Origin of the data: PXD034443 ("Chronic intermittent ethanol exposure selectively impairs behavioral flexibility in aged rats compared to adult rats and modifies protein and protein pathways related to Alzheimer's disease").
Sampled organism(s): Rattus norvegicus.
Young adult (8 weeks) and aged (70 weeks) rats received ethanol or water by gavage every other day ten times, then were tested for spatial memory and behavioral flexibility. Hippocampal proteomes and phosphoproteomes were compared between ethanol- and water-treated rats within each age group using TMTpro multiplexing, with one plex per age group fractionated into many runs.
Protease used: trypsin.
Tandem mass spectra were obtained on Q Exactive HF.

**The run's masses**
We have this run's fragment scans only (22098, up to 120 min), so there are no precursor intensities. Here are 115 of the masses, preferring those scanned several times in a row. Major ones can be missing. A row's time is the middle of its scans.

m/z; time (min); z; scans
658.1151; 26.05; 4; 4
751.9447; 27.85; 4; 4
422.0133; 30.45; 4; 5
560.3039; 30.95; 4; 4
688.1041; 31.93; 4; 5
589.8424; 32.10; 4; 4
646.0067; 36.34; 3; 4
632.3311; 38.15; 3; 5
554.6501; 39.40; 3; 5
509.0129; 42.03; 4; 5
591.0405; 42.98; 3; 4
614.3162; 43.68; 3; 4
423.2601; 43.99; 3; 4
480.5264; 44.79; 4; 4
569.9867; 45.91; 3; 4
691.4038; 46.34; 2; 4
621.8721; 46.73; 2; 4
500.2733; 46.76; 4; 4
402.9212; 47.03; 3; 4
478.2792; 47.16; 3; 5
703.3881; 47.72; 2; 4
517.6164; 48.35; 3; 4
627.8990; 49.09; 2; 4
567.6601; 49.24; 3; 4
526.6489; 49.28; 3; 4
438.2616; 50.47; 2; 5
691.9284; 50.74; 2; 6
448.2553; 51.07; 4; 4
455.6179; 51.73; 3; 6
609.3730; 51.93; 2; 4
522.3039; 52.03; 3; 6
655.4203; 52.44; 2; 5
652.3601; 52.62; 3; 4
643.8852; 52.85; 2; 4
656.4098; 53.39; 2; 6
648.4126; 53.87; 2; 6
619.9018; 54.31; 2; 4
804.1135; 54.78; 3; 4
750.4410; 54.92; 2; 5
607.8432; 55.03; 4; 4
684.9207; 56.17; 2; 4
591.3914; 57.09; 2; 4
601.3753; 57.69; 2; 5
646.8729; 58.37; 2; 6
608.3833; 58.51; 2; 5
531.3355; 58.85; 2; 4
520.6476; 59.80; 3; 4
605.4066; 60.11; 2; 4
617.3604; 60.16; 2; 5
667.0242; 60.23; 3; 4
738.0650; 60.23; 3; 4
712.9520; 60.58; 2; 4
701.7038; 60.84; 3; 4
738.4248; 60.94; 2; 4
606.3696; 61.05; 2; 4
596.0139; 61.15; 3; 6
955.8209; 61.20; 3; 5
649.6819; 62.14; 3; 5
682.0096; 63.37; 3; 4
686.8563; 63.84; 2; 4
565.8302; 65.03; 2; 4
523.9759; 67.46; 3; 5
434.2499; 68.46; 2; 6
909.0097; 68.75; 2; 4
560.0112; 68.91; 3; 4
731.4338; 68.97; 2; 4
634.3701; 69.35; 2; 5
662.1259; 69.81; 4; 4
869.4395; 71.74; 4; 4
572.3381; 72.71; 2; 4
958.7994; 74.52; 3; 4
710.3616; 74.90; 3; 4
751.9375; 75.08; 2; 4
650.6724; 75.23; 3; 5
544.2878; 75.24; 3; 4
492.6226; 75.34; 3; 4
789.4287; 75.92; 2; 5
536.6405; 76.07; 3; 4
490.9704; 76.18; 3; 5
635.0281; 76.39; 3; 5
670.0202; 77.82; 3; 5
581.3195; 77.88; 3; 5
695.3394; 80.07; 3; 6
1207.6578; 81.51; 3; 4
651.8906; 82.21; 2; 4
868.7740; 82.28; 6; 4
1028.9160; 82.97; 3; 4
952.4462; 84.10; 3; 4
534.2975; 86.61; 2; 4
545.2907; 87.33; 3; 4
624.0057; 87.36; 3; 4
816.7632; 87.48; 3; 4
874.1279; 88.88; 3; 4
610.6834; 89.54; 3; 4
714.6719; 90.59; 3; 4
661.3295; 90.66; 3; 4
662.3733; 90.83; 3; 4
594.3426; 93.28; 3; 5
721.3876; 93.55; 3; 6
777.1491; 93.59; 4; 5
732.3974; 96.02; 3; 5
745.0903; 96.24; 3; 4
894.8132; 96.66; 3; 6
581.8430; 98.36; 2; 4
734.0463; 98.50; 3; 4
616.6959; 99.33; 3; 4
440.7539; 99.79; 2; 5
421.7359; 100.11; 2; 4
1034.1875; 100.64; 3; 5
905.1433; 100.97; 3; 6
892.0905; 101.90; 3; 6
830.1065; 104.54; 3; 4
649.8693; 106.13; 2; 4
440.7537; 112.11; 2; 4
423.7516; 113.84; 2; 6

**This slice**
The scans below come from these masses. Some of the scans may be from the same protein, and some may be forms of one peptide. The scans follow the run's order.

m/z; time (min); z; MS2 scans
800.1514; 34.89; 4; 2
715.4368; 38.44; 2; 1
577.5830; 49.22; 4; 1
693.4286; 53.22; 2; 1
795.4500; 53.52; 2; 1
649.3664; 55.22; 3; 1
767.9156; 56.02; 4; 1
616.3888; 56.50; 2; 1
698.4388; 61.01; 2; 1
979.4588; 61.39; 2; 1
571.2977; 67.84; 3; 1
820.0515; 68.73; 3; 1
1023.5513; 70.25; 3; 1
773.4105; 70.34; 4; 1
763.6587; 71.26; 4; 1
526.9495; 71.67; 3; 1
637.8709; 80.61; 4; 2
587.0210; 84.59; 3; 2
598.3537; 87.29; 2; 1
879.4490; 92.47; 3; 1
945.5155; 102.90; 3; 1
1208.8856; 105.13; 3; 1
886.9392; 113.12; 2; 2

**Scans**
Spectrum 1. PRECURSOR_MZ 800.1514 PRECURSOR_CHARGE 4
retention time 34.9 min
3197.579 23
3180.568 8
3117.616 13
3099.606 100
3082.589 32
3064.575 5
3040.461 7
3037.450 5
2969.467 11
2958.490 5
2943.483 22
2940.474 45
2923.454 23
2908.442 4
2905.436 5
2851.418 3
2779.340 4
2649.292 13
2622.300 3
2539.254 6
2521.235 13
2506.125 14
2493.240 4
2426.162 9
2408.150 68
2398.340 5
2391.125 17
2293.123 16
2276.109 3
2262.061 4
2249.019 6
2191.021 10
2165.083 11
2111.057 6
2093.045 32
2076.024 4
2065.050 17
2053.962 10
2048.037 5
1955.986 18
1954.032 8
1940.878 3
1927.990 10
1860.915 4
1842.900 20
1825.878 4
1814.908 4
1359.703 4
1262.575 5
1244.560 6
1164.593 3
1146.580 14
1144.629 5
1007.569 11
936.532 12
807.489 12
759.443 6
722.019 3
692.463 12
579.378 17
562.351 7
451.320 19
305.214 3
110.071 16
Fragment ions:
451.320 → y1
579.378 → y2
692.463 → y3
807.489 → y4
936.532 → y5
1007.569 → y6
1144.629 → y7
1954.032 → y14
1244.560 → b8
1940.878 → b14
2053.962 → b15
2191.021 → b16
2262.061 → b17
2506.125 → b19
562.351 → y2-NH3
759.443 → b4-H3PO4
1146.580 → b8-H3PO4
1359.703 → b10-H3PO4
1842.900 → b14-H3PO4
1955.986 → b15-H3PO4
2093.045 → b16-H3PO4
2293.123 → b18-H3PO4
2408.150 → b19-H3PO4
2521.235 → b20-H3PO4
2649.292 → b21-H3PO4
3197.579 → precursor
110.071 → immonium H
305.214 → cleaved tag
Peptide: (tmtpro)-RTQS(ph)SGQDGRPQEELHAEDLQK(tmtpro), probability 45%; alternatively (tmtpro)-RTQSS(ph)GQDGRPQEELHAEDLQK(tmtpro), probability 30%; alternatively (tmtpro)-RT(ph)QSSGQDGRPQEELHAEDLQK(tmtpro), probability 10%
Positional isomers that this scan does not fully resolve.
Source protein: Phosphatidylinositol 4-phosphate 5-kinase type-1 gamma (Pip5k1c, Q5I6B8)

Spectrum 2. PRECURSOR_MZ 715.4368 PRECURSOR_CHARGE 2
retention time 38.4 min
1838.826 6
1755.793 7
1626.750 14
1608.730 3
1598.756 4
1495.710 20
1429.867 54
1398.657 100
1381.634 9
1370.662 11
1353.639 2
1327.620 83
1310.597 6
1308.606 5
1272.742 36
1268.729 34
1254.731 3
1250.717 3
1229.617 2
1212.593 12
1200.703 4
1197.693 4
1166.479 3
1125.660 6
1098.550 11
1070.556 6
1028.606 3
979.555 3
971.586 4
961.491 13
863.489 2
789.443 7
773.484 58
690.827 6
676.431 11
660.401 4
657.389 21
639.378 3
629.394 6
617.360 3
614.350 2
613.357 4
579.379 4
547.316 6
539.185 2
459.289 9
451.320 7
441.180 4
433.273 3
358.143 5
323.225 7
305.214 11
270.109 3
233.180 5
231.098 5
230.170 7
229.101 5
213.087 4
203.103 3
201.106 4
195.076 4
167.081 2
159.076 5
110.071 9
Fragment ions:
451.320 → y1
579.379 → y3
676.431 → y4
773.484 → y5
971.586 → y7
1028.606 → y8
459.289 → b2
657.389 → b4
979.555 → b8
639.378 → b4-H2O
629.394 → a4
1429.867 → precursor
305.214 → cleaved tag
Peptide: (tmtpro)-PGPTPPGAK(tmtpro), probability 99%
Source protein: Epsin-1 (Epn1, O88339)

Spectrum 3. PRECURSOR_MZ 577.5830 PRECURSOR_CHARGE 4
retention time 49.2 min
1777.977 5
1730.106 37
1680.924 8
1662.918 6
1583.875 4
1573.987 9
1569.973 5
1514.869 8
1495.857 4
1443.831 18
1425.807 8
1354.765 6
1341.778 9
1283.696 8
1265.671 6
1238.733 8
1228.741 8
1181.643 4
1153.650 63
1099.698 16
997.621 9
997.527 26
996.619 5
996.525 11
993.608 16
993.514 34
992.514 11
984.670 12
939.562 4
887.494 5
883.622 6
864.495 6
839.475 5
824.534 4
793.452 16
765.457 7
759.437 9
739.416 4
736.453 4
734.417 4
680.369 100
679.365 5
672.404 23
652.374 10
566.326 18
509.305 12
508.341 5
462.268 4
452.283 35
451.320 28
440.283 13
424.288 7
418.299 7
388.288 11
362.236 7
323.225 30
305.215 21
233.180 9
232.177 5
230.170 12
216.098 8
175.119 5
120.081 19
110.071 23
Fragment ions:
451.320 → y1
883.622 → y2
984.670 → y3
1099.698 → y4
1228.741 → y5
1443.831 → y7
1514.869 → y8
362.236 → b1
509.305 → b2
566.326 → b3
680.369 → b4
793.452 → b5
864.495 → b6
652.374 → a4
765.457 → a5
120.081 → immonium F
305.215 → cleaved tag
Peptide: (tmtpro)-GFGNIATNEDTK(tmtpro)K(tmtpro), probability 99%
Source protein: Fibrinogen beta chain (Fgb, P14480)

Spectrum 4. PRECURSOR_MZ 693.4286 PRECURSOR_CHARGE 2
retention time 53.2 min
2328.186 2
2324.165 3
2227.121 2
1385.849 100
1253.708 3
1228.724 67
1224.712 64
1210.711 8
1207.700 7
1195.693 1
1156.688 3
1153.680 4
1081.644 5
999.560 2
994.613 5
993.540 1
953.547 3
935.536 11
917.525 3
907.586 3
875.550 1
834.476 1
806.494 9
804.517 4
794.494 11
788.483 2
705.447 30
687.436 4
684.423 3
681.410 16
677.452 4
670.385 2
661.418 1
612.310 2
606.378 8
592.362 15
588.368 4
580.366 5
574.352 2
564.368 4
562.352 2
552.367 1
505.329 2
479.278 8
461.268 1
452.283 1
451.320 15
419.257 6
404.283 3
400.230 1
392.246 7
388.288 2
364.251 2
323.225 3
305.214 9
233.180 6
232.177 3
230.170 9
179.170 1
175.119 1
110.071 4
Fragment ions:
451.320 → y1
580.366 → y2
681.410 → y3
794.494 → y4
907.586 → y5
994.613 → y6
392.246 → b1
479.278 → b2
592.362 → b3
705.447 → b4
806.494 → b5
935.536 → b6
562.352 → y2-H2O
461.268 → b2-H2O
574.352 → b3-H2O
687.436 → b4-H2O
788.483 → b5-H2O
917.525 → b6-H2O
364.251 → a1
564.368 → a3
677.452 → a4
684.423 → precursor-H2O++
1385.849 → precursor
305.214 → cleaved tag
Peptide: (tmtpro)-SSLLTEK(tmtpro), probability 99%
Source protein: E3 ubiquitin-protein ligase HUWE1 (Huwe1, P51593)

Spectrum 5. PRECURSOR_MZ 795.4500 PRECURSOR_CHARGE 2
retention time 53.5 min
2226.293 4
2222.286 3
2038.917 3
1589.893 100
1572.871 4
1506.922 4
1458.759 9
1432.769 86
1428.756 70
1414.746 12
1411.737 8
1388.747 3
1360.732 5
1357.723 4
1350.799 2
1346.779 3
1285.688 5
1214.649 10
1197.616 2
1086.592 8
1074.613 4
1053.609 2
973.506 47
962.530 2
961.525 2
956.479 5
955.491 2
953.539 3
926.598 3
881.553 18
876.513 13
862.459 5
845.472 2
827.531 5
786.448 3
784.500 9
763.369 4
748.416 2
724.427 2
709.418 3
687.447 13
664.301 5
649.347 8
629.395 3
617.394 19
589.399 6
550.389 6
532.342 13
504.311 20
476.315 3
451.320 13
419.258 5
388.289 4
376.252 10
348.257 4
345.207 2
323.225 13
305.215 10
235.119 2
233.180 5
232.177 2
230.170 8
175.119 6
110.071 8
Fragment ions:
175.119 → y1
664.301 → y7
763.369 → y8
973.506 → y10
1086.592 → y11
1214.649 → y12
376.252 → b1
504.311 → b2
617.394 → b3
827.531 → b5
926.598 → b6
955.491 → y10-H2O
956.479 → y10-NH3
1197.616 → y12-NH3
348.257 → a1
476.315 → a2
589.399 → a3
786.448 → precursor-H2O++
1589.893 → precursor
305.215 → cleaved tag
Peptide: (tmtpro)-AQIPIVGSNGSSR, probability 99%
Source protein: Sodium- and chloride-dependent glycine transporter 1 (Slc6a9, P28572)

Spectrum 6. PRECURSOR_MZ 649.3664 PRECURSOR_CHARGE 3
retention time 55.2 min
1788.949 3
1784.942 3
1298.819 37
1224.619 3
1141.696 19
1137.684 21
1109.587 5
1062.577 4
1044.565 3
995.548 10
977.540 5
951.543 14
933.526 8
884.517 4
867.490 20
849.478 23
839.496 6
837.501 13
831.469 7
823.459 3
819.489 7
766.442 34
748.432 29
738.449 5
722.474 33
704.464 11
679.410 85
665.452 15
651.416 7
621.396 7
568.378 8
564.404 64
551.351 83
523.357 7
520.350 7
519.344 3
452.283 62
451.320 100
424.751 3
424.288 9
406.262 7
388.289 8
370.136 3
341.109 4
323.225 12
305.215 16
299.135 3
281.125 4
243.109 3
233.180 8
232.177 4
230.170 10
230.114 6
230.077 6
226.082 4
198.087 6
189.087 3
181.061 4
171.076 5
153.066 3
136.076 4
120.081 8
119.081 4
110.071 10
Fragment ions:
451.320 → y1
564.404 → y2
665.452 → y3
722.474 → y4
837.501 → y5
951.543 → y6
452.283 → b1
551.351 → b2
679.410 → b3
766.442 → b4
867.490 → b5
995.548 → b6
1109.587 → b7
1224.619 → b8
704.464 → y4-H2O
819.489 → y5-H2O
933.526 → y6-H2O
1062.577 → y7-NH3
748.432 → b4-H2O
849.478 → b5-H2O
977.540 → b6-H2O
424.288 → a1
523.357 → a2
651.416 → a3
738.449 → a4
839.496 → a5
171.076 → internal-ST-H2O
189.087 → internal-ST
230.077 → internal-NN(deam)
230.114 → internal-TQ
243.109 → internal-QN
120.081 → immonium F
305.215 → cleaved tag
Peptide: (tmtpro)-FVQSTQNN(deam)GTLK(tmtpro), probability 99%
Source protein: Dedicator of cytokinesis 10 (Dock10, A0ABK0KZN9)

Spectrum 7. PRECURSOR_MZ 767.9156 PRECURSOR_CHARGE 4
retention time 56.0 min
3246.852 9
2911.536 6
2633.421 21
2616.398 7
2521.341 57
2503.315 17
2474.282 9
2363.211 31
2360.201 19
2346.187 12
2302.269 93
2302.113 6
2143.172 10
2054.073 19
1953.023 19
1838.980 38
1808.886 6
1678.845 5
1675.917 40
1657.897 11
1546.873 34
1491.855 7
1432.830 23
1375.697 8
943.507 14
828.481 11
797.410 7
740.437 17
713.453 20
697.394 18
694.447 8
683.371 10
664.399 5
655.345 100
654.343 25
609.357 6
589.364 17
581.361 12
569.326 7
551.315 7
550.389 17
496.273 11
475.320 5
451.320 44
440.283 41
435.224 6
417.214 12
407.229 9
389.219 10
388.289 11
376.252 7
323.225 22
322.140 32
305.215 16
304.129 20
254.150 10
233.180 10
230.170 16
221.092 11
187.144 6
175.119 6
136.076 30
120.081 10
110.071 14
Fragment ions:
451.320 → y1
550.389 → y2
713.453 → y3
828.481 → y4
943.507 → y5
1432.830 → y7
1546.873 → y8
1675.917 → y9
1838.980 → y10
1953.023 → y11
2054.073 → y12
1657.897 → y9-H2O
440.283 → a1
136.076 → immonium Y
305.215 → cleaved tag
Peptide: (tmtpro)-YGTLIYTNYENGK(tmtpro)DDYVK(tmtpro), probability 90%; alternatively (tmtpro)-YTGLIYTNYENGK(tmtpro)DDYVK(tmtpro), probability 10%
The peaks leave doubt about the order of one residue pair.
Source protein: Glutathione S-transferase P (Gstp1, P04906)

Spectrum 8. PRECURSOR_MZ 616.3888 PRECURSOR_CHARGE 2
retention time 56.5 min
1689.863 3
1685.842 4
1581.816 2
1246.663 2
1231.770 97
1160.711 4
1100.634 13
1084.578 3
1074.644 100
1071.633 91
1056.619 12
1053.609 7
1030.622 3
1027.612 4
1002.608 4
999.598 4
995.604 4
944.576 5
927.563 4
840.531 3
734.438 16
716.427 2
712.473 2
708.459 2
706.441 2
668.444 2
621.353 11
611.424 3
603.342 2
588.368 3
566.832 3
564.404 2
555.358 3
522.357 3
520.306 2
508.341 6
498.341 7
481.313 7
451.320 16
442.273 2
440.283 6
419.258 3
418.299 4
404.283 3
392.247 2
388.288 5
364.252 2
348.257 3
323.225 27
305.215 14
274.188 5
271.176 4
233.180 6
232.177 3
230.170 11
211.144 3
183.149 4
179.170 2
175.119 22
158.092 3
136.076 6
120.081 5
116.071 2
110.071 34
Fragment ions:
175.119 → y1
498.341 → y4
611.424 → y5
712.473 → y6
840.531 → y7
392.247 → b1
520.306 → b2
621.353 → b3
734.438 → b4
944.576 → b6
158.092 → y1-NH3
271.176 → y2-NH3
481.313 → y4-NH3
603.342 → b3-H2O
716.427 → b4-H2O
364.252 → a1
706.441 → a4
1231.770 → precursor
305.215 → cleaved tag
Peptide: (tmtpro)-SQTLPIIR, probability 99%
Source protein: Dedicator of cytokinesis 10 (Dock10, A0ABK0KZN9)

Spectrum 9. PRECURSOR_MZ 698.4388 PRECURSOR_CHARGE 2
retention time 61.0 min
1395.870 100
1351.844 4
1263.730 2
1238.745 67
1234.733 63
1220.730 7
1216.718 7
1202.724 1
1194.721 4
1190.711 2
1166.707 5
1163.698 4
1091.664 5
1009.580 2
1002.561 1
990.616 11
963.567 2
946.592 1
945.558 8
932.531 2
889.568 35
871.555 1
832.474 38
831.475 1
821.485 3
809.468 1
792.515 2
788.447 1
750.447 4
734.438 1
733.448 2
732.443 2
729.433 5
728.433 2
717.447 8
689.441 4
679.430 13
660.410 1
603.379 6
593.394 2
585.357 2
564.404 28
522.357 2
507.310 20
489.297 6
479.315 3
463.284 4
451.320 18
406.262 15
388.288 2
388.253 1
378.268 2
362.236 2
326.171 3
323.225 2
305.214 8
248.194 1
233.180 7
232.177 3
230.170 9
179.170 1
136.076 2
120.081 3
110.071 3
Fragment ions:
451.320 → y1
564.404 → y2
679.430 → y3
792.515 → y4
889.568 → y5
990.616 → y6
406.262 → b1
507.310 → b2
717.447 → b4
832.474 → b5
945.558 → b6
388.253 → y4-NH3++
871.555 → y5-H2O
489.297 → b2-H2O
378.268 → a1
479.315 → a2
1395.870 → precursor
326.171 → internal-PLD
305.214 → cleaved tag
Peptide: (tmtpro)-TTPLDLK(tmtpro), probability 99%
Source protein: E3 ubiquitin-protein ligase UBR4 (Ubr4, Q2TL32)

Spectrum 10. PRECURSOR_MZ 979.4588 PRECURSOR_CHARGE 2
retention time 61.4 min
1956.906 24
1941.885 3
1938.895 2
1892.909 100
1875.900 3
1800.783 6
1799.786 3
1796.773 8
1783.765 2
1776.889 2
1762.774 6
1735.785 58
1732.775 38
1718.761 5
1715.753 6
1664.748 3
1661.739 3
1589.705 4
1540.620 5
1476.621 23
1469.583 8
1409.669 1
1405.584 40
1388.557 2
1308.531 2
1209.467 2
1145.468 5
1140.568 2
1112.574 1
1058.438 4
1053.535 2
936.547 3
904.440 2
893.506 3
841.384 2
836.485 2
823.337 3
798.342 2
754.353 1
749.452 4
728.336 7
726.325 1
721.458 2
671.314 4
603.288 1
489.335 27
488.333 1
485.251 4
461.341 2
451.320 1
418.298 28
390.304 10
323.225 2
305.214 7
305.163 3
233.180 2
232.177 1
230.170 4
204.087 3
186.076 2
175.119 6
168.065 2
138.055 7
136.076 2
Fragment ions:
175.119 → y1
485.251 → y3
671.314 → y5
1209.467 → y10
1469.583 → y12
1540.620 → y13
418.298 → b1
489.335 → b2
749.452 → b4
836.485 → b5
893.506 → b6
1053.535 → b7
1140.568 → b8
305.163 → y2-NH3
754.353 → y6-CH4SO
841.384 → y7-CH4SO
1058.438 → y9-CH4SO
1145.468 → y10-CH4SO
1308.531 → y11-CH4SO
1405.584 → y12-CH4SO
1476.621 → y13-CH4SO
1409.669 → b11-CH4SO
390.304 → a1
461.341 → a2
721.458 → a4
1112.574 → a8
136.076 → immonium Y
305.214 → cleaved tag
Peptide: (tmtpro)-LAPYSGC(cam)SM(ox)GEYFR, probability 99%
Source protein: ATP synthase F(1) complex subunit alpha, mitochondrial (Atp5f1a, P15999)

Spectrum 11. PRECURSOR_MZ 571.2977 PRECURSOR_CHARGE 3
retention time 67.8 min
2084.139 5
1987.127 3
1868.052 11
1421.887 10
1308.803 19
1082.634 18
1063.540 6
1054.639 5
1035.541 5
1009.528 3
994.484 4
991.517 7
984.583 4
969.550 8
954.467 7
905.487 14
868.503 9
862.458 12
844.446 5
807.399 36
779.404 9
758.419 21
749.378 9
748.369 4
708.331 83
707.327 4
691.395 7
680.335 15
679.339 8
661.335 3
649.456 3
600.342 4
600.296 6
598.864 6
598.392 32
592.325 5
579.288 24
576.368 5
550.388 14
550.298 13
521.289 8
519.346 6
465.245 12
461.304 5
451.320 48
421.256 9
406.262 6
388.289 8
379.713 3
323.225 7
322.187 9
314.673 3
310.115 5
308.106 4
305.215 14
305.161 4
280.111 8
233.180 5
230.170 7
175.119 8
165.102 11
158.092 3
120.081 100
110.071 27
Fragment ions:
451.320 → y1
598.392 → y2
758.419 → y3
379.713 → y3++
905.487 → y4
465.245 → b1
579.288 → b2
708.331 → b3
807.399 → b4
954.467 → b5
680.335 → a3
779.404 → a4
280.111 → internal-FC(cam)-CO
308.106 → internal-FC(cam)
120.081 → immonium F
305.215 → cleaved tag
Peptide: (tmtpro)-C(cam)NEVFC(cam)FK(tmtpro), probability 99%
Source protein: E3 ubiquitin-protein ligase ARIH2 (Arih2, A0A8I6A0Y1)

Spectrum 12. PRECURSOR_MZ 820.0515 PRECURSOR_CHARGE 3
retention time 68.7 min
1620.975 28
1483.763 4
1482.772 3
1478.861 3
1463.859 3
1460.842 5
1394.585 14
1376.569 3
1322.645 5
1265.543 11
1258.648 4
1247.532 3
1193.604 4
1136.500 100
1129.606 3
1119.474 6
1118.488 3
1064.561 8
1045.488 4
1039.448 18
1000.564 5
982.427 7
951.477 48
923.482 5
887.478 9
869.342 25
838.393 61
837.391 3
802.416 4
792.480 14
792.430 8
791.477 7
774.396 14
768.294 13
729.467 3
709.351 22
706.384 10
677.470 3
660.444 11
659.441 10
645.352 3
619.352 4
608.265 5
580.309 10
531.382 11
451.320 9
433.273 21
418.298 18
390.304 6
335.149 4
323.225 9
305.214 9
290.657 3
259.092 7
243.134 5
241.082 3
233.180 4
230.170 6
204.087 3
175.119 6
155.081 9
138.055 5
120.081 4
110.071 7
Fragment ions:
175.119 → y1
335.149 → y2
608.265 → y4
768.294 → y5
869.342 → y6
982.427 → y7
1039.448 → y8
1136.500 → y9
1265.543 → y10
1394.585 → y11
433.273 → b1
580.309 → b2
709.351 → b3
838.393 → b4
951.477 → b5
1064.561 → b6
1193.604 → b7
1322.645 → b8
1118.488 → y9-H2O
1119.474 → y9-NH3
1247.532 → y10-H2O
1376.569 → y11-H2O
645.352 → b3-CH4SO
774.396 → b4-CH4SO
887.478 → b5-CH4SO
1000.564 → b6-CH4SO
1129.606 → b7-CH4SO
1258.648 → b8-CH4SO
923.482 → a5
155.081 → internal-PG
241.082 → internal-EE-H2O
243.134 → internal-EL
259.092 → internal-EE
305.214 → cleaved tag
Peptide: (tmtpro)-QM(ox)EELIEEPGLTC(cam)C(cam)IC(cam)R, probability 99%
Source protein: E3 ubiquitin-protein ligase UBR4 (Ubr4, Q2TL32)

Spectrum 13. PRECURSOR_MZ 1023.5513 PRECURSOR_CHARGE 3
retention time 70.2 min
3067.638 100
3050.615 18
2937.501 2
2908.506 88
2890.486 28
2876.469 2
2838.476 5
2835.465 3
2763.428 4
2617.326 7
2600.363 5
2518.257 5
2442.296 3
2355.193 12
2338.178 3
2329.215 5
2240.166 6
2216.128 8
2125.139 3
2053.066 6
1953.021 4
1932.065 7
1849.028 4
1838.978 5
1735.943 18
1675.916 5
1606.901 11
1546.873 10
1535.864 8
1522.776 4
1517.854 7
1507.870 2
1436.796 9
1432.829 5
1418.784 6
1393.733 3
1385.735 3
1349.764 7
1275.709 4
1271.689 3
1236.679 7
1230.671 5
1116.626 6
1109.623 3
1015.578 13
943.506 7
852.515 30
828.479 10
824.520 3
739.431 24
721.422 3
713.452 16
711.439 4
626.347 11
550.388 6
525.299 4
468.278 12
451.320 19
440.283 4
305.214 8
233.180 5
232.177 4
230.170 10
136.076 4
Same neutral mass as scan 7, at another charge, but 14 min later. Shared peaks include that scan's y3, y4, y5, y7, y8, y9, y10 and y11.
Fragment ions:
451.320 → y1
550.388 → y2
713.452 → y3
828.479 → y4
943.506 → y5
1432.829 → y7
1546.873 → y8
1675.916 → y9
1838.978 → y10
1953.021 → y11
468.278 → b1
525.299 → b2
626.347 → b3
739.431 → b4
852.515 → b5
1015.578 → b6
1116.626 → b7
1230.671 → b8
1393.733 → b9
1522.776 → b10
721.422 → b4-H2O
2338.178 → b15-H2O
440.283 → a1
711.439 → a4
824.520 → a5
136.076 → immonium Y
305.214 → cleaved tag
Peptide: (tmtpro)-YGTLIYTNYENGK(tmtpro)DDYVK(tmtpro), probability 99%
Source protein: Glutathione S-transferase P (Gstp1, P04906)

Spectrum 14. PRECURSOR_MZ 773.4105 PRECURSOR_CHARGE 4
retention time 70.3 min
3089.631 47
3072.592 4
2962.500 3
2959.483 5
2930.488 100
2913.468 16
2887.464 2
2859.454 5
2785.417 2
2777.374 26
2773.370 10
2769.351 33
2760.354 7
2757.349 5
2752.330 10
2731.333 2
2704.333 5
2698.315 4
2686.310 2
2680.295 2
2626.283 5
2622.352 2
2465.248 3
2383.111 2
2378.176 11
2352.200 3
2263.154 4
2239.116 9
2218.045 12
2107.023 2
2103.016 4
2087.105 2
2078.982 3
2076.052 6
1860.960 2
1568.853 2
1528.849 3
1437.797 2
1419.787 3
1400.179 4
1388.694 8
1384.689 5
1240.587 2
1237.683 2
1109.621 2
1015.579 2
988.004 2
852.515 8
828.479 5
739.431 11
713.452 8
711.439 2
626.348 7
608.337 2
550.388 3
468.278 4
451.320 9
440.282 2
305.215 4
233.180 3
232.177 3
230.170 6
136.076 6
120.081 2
Against scan 7, this peptide measures about 21.98 Da heavier. Shared peaks include scan 7's y1, y2, y3 and y4. Shifted by that mass: that scan's y10 to 1860.960, y12 to 2076.052.
Fragment ions:
451.320 → y1
550.388 → y2
713.452 → y3
828.479 → y4
1860.960 → y10
988.004 → y11++
2076.052 → y12
2239.116 → y13
2352.200 → y14
468.278 → b1
626.348 → b3
739.431 → b4
852.515 → b5
1015.579 → b6
2263.154 → b14
2378.176 → b15
1528.849 → y8-H2O
608.337 → b3-H2O
440.282 → a1
711.439 → a4
136.076 → immonium Y
305.215 → cleaved tag
Peptide: (tmtpro)-YGTLIYTNYENGK(tmtpro)DDYVK(tmtpro), carrying a sodium ion in place of a proton (+21.982 Da) at an undetermined site, probability 90%
Source protein: Glutathione S-transferase P (Gstp1, P04906)

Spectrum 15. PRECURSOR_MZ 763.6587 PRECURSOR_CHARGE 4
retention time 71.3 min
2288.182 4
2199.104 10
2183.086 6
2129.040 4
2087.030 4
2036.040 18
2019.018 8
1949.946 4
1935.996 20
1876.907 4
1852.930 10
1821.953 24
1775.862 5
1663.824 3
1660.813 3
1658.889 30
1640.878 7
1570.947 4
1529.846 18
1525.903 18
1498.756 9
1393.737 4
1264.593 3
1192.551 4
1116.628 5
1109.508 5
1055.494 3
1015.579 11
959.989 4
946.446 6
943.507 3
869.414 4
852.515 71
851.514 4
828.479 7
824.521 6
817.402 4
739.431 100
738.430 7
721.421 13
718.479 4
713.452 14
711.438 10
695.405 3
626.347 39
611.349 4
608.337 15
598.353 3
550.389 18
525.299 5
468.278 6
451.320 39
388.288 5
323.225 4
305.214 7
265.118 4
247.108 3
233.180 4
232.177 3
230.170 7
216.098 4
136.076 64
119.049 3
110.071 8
Compared with scan 13, this peptide measures about 17.03 Da lighter. The peaks in common include scan 13's b6, b7, b9, y1, y2, y3, y4 and y5. Moved by the same mass: that scan's y8 to 1529.846, y9 to 1658.889, y10 to 1821.953, y11 to 1935.996.
Fragment ions:
451.320 → y1
550.389 → y2
713.452 → y3
828.479 → y4
943.507 → y5
1529.846 → y8
1658.889 → y9
1821.953 → y10
1935.996 → y11
468.278 → b1
525.299 → b2
626.347 → b3
739.431 → b4
852.515 → b5
1015.579 → b6
1116.628 → b7
1393.737 → b9
1640.878 → y9-H2O
959.989 → y11-NH3++
2019.018 → y12-H2O
2183.086 → y13-NH3
608.337 → b3-H2O
721.421 → b4-H2O
598.353 → a3
711.438 → a4
824.521 → a5
216.098 → internal-TN
247.108 → internal-YT-H2O
265.118 → internal-YT
136.076 → immonium Y
305.214 → cleaved tag
Peptide: (tmtpro)-YGTLIYTNYEN(-nh3)GK(tmtpro)DDYVK(tmtpro), probability 70%
Source protein: Glutathione S-transferase P (Gstp1, P04906), if the peptide is right

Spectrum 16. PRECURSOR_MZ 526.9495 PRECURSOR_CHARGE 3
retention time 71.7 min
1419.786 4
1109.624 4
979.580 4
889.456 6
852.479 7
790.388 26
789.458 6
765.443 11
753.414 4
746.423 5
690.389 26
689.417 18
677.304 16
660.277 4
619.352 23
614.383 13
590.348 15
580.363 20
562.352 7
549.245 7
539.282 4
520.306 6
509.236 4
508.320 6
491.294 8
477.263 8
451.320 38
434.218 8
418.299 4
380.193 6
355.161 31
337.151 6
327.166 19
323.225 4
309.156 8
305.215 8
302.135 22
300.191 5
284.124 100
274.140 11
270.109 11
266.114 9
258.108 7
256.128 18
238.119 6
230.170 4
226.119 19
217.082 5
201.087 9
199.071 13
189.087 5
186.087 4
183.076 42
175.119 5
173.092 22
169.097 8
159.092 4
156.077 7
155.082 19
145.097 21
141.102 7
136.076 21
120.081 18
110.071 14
Fragment ions:
175.119 → y1
434.218 → y3
549.245 → y4
677.304 → y5
790.388 → y6
889.456 → y7
491.294 → b1
619.352 → b2
690.389 → b3
789.458 → b4
660.277 → y5-NH3
159.092 → immonium W
305.215 → cleaved tag
Peptide: (tmtpro)-WQAVLQDC(cam)VR, probability 99%
Source protein: Protein Niban 2 (Niban2, B4F7E8)

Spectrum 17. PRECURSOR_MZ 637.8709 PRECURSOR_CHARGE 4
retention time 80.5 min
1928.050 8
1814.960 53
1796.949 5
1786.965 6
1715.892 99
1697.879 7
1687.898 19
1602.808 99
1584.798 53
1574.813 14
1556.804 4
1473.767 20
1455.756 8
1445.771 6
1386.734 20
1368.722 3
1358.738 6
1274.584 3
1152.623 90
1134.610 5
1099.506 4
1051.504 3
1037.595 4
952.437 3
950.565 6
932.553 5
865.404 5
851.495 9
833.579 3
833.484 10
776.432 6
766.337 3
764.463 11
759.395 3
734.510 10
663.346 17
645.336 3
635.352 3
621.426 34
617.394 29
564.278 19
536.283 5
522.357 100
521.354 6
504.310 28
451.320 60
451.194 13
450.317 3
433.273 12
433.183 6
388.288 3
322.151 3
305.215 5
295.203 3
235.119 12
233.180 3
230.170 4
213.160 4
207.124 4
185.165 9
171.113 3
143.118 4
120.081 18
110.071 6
Fragment ions:
451.320 → y1
522.357 → y2
621.426 → y3
734.510 → y4
833.579 → y5
433.273 → b1
504.310 → b2
617.394 → b3
764.463 → b4
851.495 → b5
950.565 → b6
1037.595 → b7
1152.623 → b8
1386.734 → b10
1473.767 → b11
1602.808 → b12
1715.892 → b13
1814.960 → b14
1928.050 → b15
833.484 → b5-H2O
932.553 → b6-H2O
1134.610 → b8-H2O
1368.722 → b10-H2O
1455.756 → b11-H2O
1584.798 → b12-H2O
1697.879 → b13-H2O
1796.949 → b14-H2O
1358.738 → a10
1445.771 → a11
1574.813 → a12
1687.898 → a13
1786.965 → a14
143.118 → internal-VA-CO
171.113 → internal-VA
185.165 → internal-IV-CO
207.124 → internal-PH-CO
213.160 → internal-IV
235.119 → internal-PH
322.151 → internal-PHS
451.194 → internal-PHSE
564.278 → internal-PHSEI
663.346 → internal-PHSEIV
110.071 → immonium H
120.081 → immonium F
305.215 → cleaved tag
Peptide: (tmtpro)-QAIFSVSDPHSEIVLVAK(tmtpro), probability 99%
Source protein: Dedicator of cytokinesis 10 (Dock10, A0ABK0KZN9)

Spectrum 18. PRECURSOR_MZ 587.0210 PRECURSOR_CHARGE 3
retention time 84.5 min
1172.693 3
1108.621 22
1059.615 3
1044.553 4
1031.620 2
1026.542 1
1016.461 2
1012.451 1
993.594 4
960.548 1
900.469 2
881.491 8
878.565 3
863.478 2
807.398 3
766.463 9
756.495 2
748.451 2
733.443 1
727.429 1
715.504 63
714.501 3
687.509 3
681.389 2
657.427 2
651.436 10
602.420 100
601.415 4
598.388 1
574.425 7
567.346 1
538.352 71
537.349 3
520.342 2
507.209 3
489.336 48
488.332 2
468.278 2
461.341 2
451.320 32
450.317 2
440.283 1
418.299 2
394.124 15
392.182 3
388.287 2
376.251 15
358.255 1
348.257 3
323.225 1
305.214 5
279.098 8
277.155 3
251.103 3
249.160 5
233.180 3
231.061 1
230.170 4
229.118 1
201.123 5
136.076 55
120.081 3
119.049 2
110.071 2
Fragment ions:
451.320 → y1
538.352 → y2
651.436 → y3
766.463 → y4
881.491 → y5
1044.553 → y6
376.251 → b1
489.336 → b2
602.420 → b3
715.504 → b4
878.565 → b5
993.594 → b6
1108.621 → b7
520.342 → y2-H2O
748.451 → y4-H2O
863.478 → y5-H2O
1026.542 → y6-H2O
348.257 → a1
461.341 → a2
574.425 → a3
687.509 → a4
201.123 → internal-LS
229.118 → internal-DL
231.061 → internal-DD
249.160 → internal-IY-CO
251.103 → internal-YD-CO
277.155 → internal-IY
279.098 → internal-YD
392.182 → internal-IYD
394.124 → internal-YDD
507.209 → internal-IYDD
136.076 → immonium Y
305.214 → cleaved tag
Peptide: (tmtpro)-ALIIYDDLSK(tmtpro), probability 99%
Source protein: ATP synthase F(1) complex subunit alpha, mitochondrial (Atp5f1a, P15999)

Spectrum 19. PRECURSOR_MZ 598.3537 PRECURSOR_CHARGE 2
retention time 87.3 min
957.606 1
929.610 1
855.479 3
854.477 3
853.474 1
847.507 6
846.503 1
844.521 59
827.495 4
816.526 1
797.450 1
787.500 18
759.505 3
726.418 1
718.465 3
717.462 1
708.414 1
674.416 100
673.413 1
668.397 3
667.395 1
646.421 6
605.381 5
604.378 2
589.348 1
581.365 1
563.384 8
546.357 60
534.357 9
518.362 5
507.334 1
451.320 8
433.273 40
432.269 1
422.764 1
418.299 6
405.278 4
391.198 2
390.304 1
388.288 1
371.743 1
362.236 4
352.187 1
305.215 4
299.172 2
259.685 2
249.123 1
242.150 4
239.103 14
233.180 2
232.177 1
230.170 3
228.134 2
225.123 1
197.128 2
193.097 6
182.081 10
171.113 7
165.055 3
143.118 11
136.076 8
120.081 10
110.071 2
Fragment ions:
182.081 → y1
239.103 → y2
352.187 → y3
362.236 → b1
433.273 → b2
546.357 → b3
674.416 → b4
787.500 → b5
844.521 → b6
957.606 → b7
391.198 → y4-H2O
827.495 → b6-NH3
405.278 → a2
518.362 → a3
646.421 → a4
759.505 → a5
816.526 → a6
929.610 → a7
589.348 → precursor-H2O++
143.118 → internal-LG-CO
171.113 → internal-LG
228.134 → internal-GIG
242.150 → internal-IQ
299.172 → internal-QLG
136.076 → immonium Y
305.215 → cleaved tag
Peptide: (tmtpro)-GAIQLGIGY, probability 99%
Source protein: Phosphatidylinositol 4-phosphate 5-kinase type-1 gamma (Pip5k1c, Q5I6B8) (or a close relative)

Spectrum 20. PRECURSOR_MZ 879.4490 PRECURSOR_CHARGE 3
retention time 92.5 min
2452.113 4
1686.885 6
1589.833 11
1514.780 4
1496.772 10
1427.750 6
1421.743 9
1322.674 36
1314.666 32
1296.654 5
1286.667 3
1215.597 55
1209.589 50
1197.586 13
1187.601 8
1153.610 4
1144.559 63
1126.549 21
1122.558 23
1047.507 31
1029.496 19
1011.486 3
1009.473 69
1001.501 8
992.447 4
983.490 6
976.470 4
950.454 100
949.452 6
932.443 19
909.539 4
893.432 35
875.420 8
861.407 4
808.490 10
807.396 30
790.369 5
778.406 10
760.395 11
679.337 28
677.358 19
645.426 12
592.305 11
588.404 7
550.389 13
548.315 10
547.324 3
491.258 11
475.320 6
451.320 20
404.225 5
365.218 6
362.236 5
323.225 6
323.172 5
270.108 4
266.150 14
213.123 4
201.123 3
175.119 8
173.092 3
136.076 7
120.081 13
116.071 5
Fragment ions:
175.119 → y1
404.225 → y3
491.258 → y4
592.305 → y5
679.337 → y6
807.396 → y7
1009.473 → y9
1122.558 → y10
1209.589 → y11
1322.674 → y12
1421.743 → y13
1589.833 → y15
1686.885 → y16
362.236 → b1
548.315 → b2
677.358 → b3
778.406 → b4
893.432 → b5
950.454 → b6
1047.507 → b7
1144.559 → b8
1215.597 → b9
1314.666 → b10
1427.750 → b11
1514.780 → b12
790.369 → y7-NH3
861.407 → y8-NH3
992.447 → y9-NH3
760.395 → b4-H2O
875.420 → b5-H2O
932.443 → b6-H2O
1029.496 → b7-H2O
1126.549 → b8-H2O
1197.586 → b9-H2O
1296.654 → b10-H2O
1496.772 → b12-H2O
1187.601 → a9
1286.667 → a10
201.123 → internal-LS
266.150 → internal-PPA
270.108 → internal-DGP
323.172 → internal-GPPA
365.218 → internal-PPAV
Peptide: (tmtpro)-GWETDGPPAVLSIMAQSTSTQR, probability 99%
Source protein: E3 ubiquitin-protein ligase UBR4 (Ubr4, Q2TL32)

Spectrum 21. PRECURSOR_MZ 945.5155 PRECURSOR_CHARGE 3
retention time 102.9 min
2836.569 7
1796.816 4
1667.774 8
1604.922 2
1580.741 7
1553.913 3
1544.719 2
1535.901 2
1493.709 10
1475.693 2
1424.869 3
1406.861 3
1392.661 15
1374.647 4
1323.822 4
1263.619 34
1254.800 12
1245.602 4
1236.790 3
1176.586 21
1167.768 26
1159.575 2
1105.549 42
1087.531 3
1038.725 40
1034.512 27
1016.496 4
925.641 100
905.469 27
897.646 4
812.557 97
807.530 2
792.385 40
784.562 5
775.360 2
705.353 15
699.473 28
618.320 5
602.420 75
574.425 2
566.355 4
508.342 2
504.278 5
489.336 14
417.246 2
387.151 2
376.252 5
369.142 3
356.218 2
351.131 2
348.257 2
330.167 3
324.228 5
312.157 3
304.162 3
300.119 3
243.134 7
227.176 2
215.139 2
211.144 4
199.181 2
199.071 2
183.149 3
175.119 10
Fragment ions:
175.119 → y1
304.162 → y2
417.246 → y3
504.278 → y4
618.320 → y5
705.353 → y6
792.385 → y7
905.469 → y8
1034.512 → y9
1105.549 → y10
1176.586 → y11
1263.619 → y12
1392.661 → y13
1493.709 → y14
1580.741 → y15
1667.774 → y16
1796.816 → y17
376.252 → b1
489.336 → b2
602.420 → b3
699.473 → b4
812.557 → b5
925.641 → b6
1038.725 → b7
1167.768 → b8
1254.800 → b9
775.360 → y7-NH3
1016.496 → y9-H2O
1087.531 → y10-H2O
1245.602 → y12-H2O
1374.647 → y13-H2O
1475.693 → y14-H2O
1236.790 → b9-H2O
1323.822 → b10-H2O
1424.869 → b11-H2O
1553.913 → b12-H2O
348.257 → a1
574.425 → a3
784.562 → a5
897.646 → a6
183.149 → internal-LP-CO
199.181 → internal-LL-CO
211.144 → internal-LP
215.139 → internal-LE-CO
227.176 → internal-LL
243.134 → internal-LE
312.157 → internal-LES-H2O
324.228 → internal-LLP
330.167 → internal-LES
356.218 → internal-LLE
566.355 → internal-PLLLE
Peptide: (tmtpro)-ALLPLLLESSTESAAEISSNSLER, probability 99%
Source protein: E3 ubiquitin-protein ligase UBR4 (Ubr4, Q2TL32)

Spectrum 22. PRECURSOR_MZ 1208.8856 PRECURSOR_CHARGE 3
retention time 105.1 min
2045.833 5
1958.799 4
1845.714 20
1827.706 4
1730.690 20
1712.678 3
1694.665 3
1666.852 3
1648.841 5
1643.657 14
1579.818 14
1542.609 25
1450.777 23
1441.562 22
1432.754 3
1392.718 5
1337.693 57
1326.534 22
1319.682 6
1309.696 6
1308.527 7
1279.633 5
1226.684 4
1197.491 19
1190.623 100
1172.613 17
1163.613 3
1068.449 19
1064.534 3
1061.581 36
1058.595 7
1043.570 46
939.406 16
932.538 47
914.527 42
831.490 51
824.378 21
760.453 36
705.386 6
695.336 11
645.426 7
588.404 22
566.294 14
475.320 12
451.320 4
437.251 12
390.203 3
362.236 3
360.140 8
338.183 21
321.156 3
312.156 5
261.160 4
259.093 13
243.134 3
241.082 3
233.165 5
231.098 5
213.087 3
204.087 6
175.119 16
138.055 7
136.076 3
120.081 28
Fragment ions:
175.119 → y1
338.183 → y2
437.251 → y3
566.294 → y4
695.336 → y5
824.378 → y6
939.406 → y7
1068.449 → y8
1197.491 → y9
1326.534 → y10
1441.562 → y11
1542.609 → y12
1643.657 → y13
1730.690 → y14
1845.714 → y15
1958.799 → y16
2045.833 → y17
362.236 → b1
475.320 → b2
588.404 → b3
645.426 → b4
760.453 → b5
831.490 → b6
932.538 → b7
1061.581 → b8
1190.623 → b9
1337.693 → b10
1450.777 → b11
1579.818 → b12
1666.852 → b13
321.156 → y2-NH3
1308.527 → y10-H2O
1712.678 → y14-H2O
1827.706 → y15-H2O
914.527 → b7-H2O
1043.570 → b8-H2O
1172.613 → b9-H2O
1319.682 → b10-H2O
1432.754 → b11-H2O
1648.841 → b13-H2O
1309.696 → a10
213.087 → internal-TE-H2O
231.098 → internal-TE
233.165 → internal-FI-CO
241.082 → internal-EE-H2O
243.134 → internal-IE
259.093 → internal-EE
261.160 → internal-FI
360.140 → internal-TEE
390.203 → internal-EFI
120.081 → immonium F
136.076 → immonium Y
Peptide: (tmtpro)-GLLGDATEEFIESLDSTTDEEEDEEEVYR, probability 99%
Source protein: E3 ubiquitin-protein ligase UBR4 (Ubr4, Q2TL32)

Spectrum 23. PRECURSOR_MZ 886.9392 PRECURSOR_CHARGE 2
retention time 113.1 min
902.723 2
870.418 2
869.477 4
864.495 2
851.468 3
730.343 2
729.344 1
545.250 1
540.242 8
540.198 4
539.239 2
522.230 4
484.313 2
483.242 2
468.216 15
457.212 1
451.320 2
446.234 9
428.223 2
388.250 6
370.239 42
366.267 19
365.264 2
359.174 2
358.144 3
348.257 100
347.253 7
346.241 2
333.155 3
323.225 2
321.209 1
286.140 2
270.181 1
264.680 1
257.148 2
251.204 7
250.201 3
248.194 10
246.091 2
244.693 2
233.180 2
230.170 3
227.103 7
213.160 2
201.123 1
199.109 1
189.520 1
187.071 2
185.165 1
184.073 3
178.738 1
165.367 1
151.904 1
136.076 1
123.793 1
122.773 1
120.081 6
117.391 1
Fragment ions: no ion series assigned
Peptide: no confident match

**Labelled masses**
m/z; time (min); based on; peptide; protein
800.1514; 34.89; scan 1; (tmtpro)-RTQS(ph)SGQDGRPQEELHAEDLQK(tmtpro) (site uncertain); Pip5k1c
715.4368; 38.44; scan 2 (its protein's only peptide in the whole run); (tmtpro)-PGPTPPGAK(tmtpro); Epn1 (rests on one peptide)
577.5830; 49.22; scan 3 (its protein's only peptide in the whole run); (tmtpro)-GFGNIATNEDTK(tmtpro)K(tmtpro); Fgb (rests on one peptide)
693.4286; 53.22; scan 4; (tmtpro)-SSLLTEK(tmtpro); Huwe1
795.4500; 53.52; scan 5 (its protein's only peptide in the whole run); (tmtpro)-AQIPIVGSNGSSR; Slc6a9 (rests on one peptide)
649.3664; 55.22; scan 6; (tmtpro)-FVQSTQNN(deam)GTLK(tmtpro); Dock10
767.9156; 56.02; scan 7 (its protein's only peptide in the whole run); (tmtpro)-YGTLIYTNYENGK(tmtpro)DDYVK(tmtpro); Gstp1 (rests on one peptide)
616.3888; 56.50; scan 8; (tmtpro)-SQTLPIIR; Dock10
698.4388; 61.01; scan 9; (tmtpro)-TTPLDLK(tmtpro); Ubr4
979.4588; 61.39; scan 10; (tmtpro)-LAPYSGC(cam)SM(ox)GEYFR; Atp5f1a
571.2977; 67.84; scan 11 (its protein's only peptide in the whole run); (tmtpro)-C(cam)NEVFC(cam)FK(tmtpro); Arih2 (rests on one peptide)
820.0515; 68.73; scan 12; (tmtpro)-QM(ox)EELIEEPGLTC(cam)C(cam)IC(cam)R; Ubr4
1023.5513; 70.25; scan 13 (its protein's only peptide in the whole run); (tmtpro)-YGTLIYTNYENGK(tmtpro)DDYVK(tmtpro); Gstp1 (rests on one peptide)
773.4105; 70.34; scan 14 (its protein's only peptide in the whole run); (tmtpro)-YGTLIYTNYENGK(tmtpro)DDYVK(tmtpro) with a sodium ion in place of a proton (+21.982 Da) (unlocalised); Gstp1 (rests on one peptide)
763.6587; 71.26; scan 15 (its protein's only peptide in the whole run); (tmtpro)-YGTLIYTNYEN(-nh3)GK(tmtpro)DDYVK(tmtpro) (uncertain); Gstp1, if the peptide is right (rests on one peptide)
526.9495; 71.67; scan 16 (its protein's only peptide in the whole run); (tmtpro)-WQAVLQDC(cam)VR; Niban2 (rests on one peptide)
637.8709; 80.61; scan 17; (tmtpro)-QAIFSVSDPHSEIVLVAK(tmtpro); Dock10
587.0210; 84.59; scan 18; (tmtpro)-ALIIYDDLSK(tmtpro); Atp5f1a
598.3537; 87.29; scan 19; (tmtpro)-GAIQLGIGY; Pip5k1c (or a close relative)
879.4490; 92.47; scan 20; (tmtpro)-GWETDGPPAVLSIMAQSTSTQR; Ubr4
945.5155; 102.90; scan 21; (tmtpro)-ALLPLLLESSTESAAEISSNSLER; Ubr4
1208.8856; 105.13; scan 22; (tmtpro)-GLLGDATEEFIESLDSTTDEEEDEEEVYR; Ubr4
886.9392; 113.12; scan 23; not assigned; -

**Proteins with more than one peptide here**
- Scans 1 and 19: 2 peptides of Phosphatidylinositol 4-phosphate 5-kinase type-1 gamma (Pip5k1c, Q5I6B8). These scans cover residues 81-89 and 551-572 of its 688 residues. 1 of the peptides could also come from a close relative.
- Scans 6, 8 and 17: 3 peptides of Dedicator of cytokinesis 10 (Dock10, A0ABK0KZN9). These scans cover residues 506-523, 1410-1421 and 1451-1458 of its 2209 residues.
- Scans 9, 12, 20, 21 and 22: 5 peptides of E3 ubiquitin-protein ligase UBR4 (Ubr4, Q2TL32). These scans cover residues 499-520, 1314-1337, 4127-4133, 4457-4485 and 4837-4853 of its 5194 residues.
- Scans 10 and 18: 2 peptides of ATP synthase F(1) complex subunit alpha, mitochondrial (Atp5f1a, P15999). These scans cover residues 288-301 and 307-316 of its 553 residues.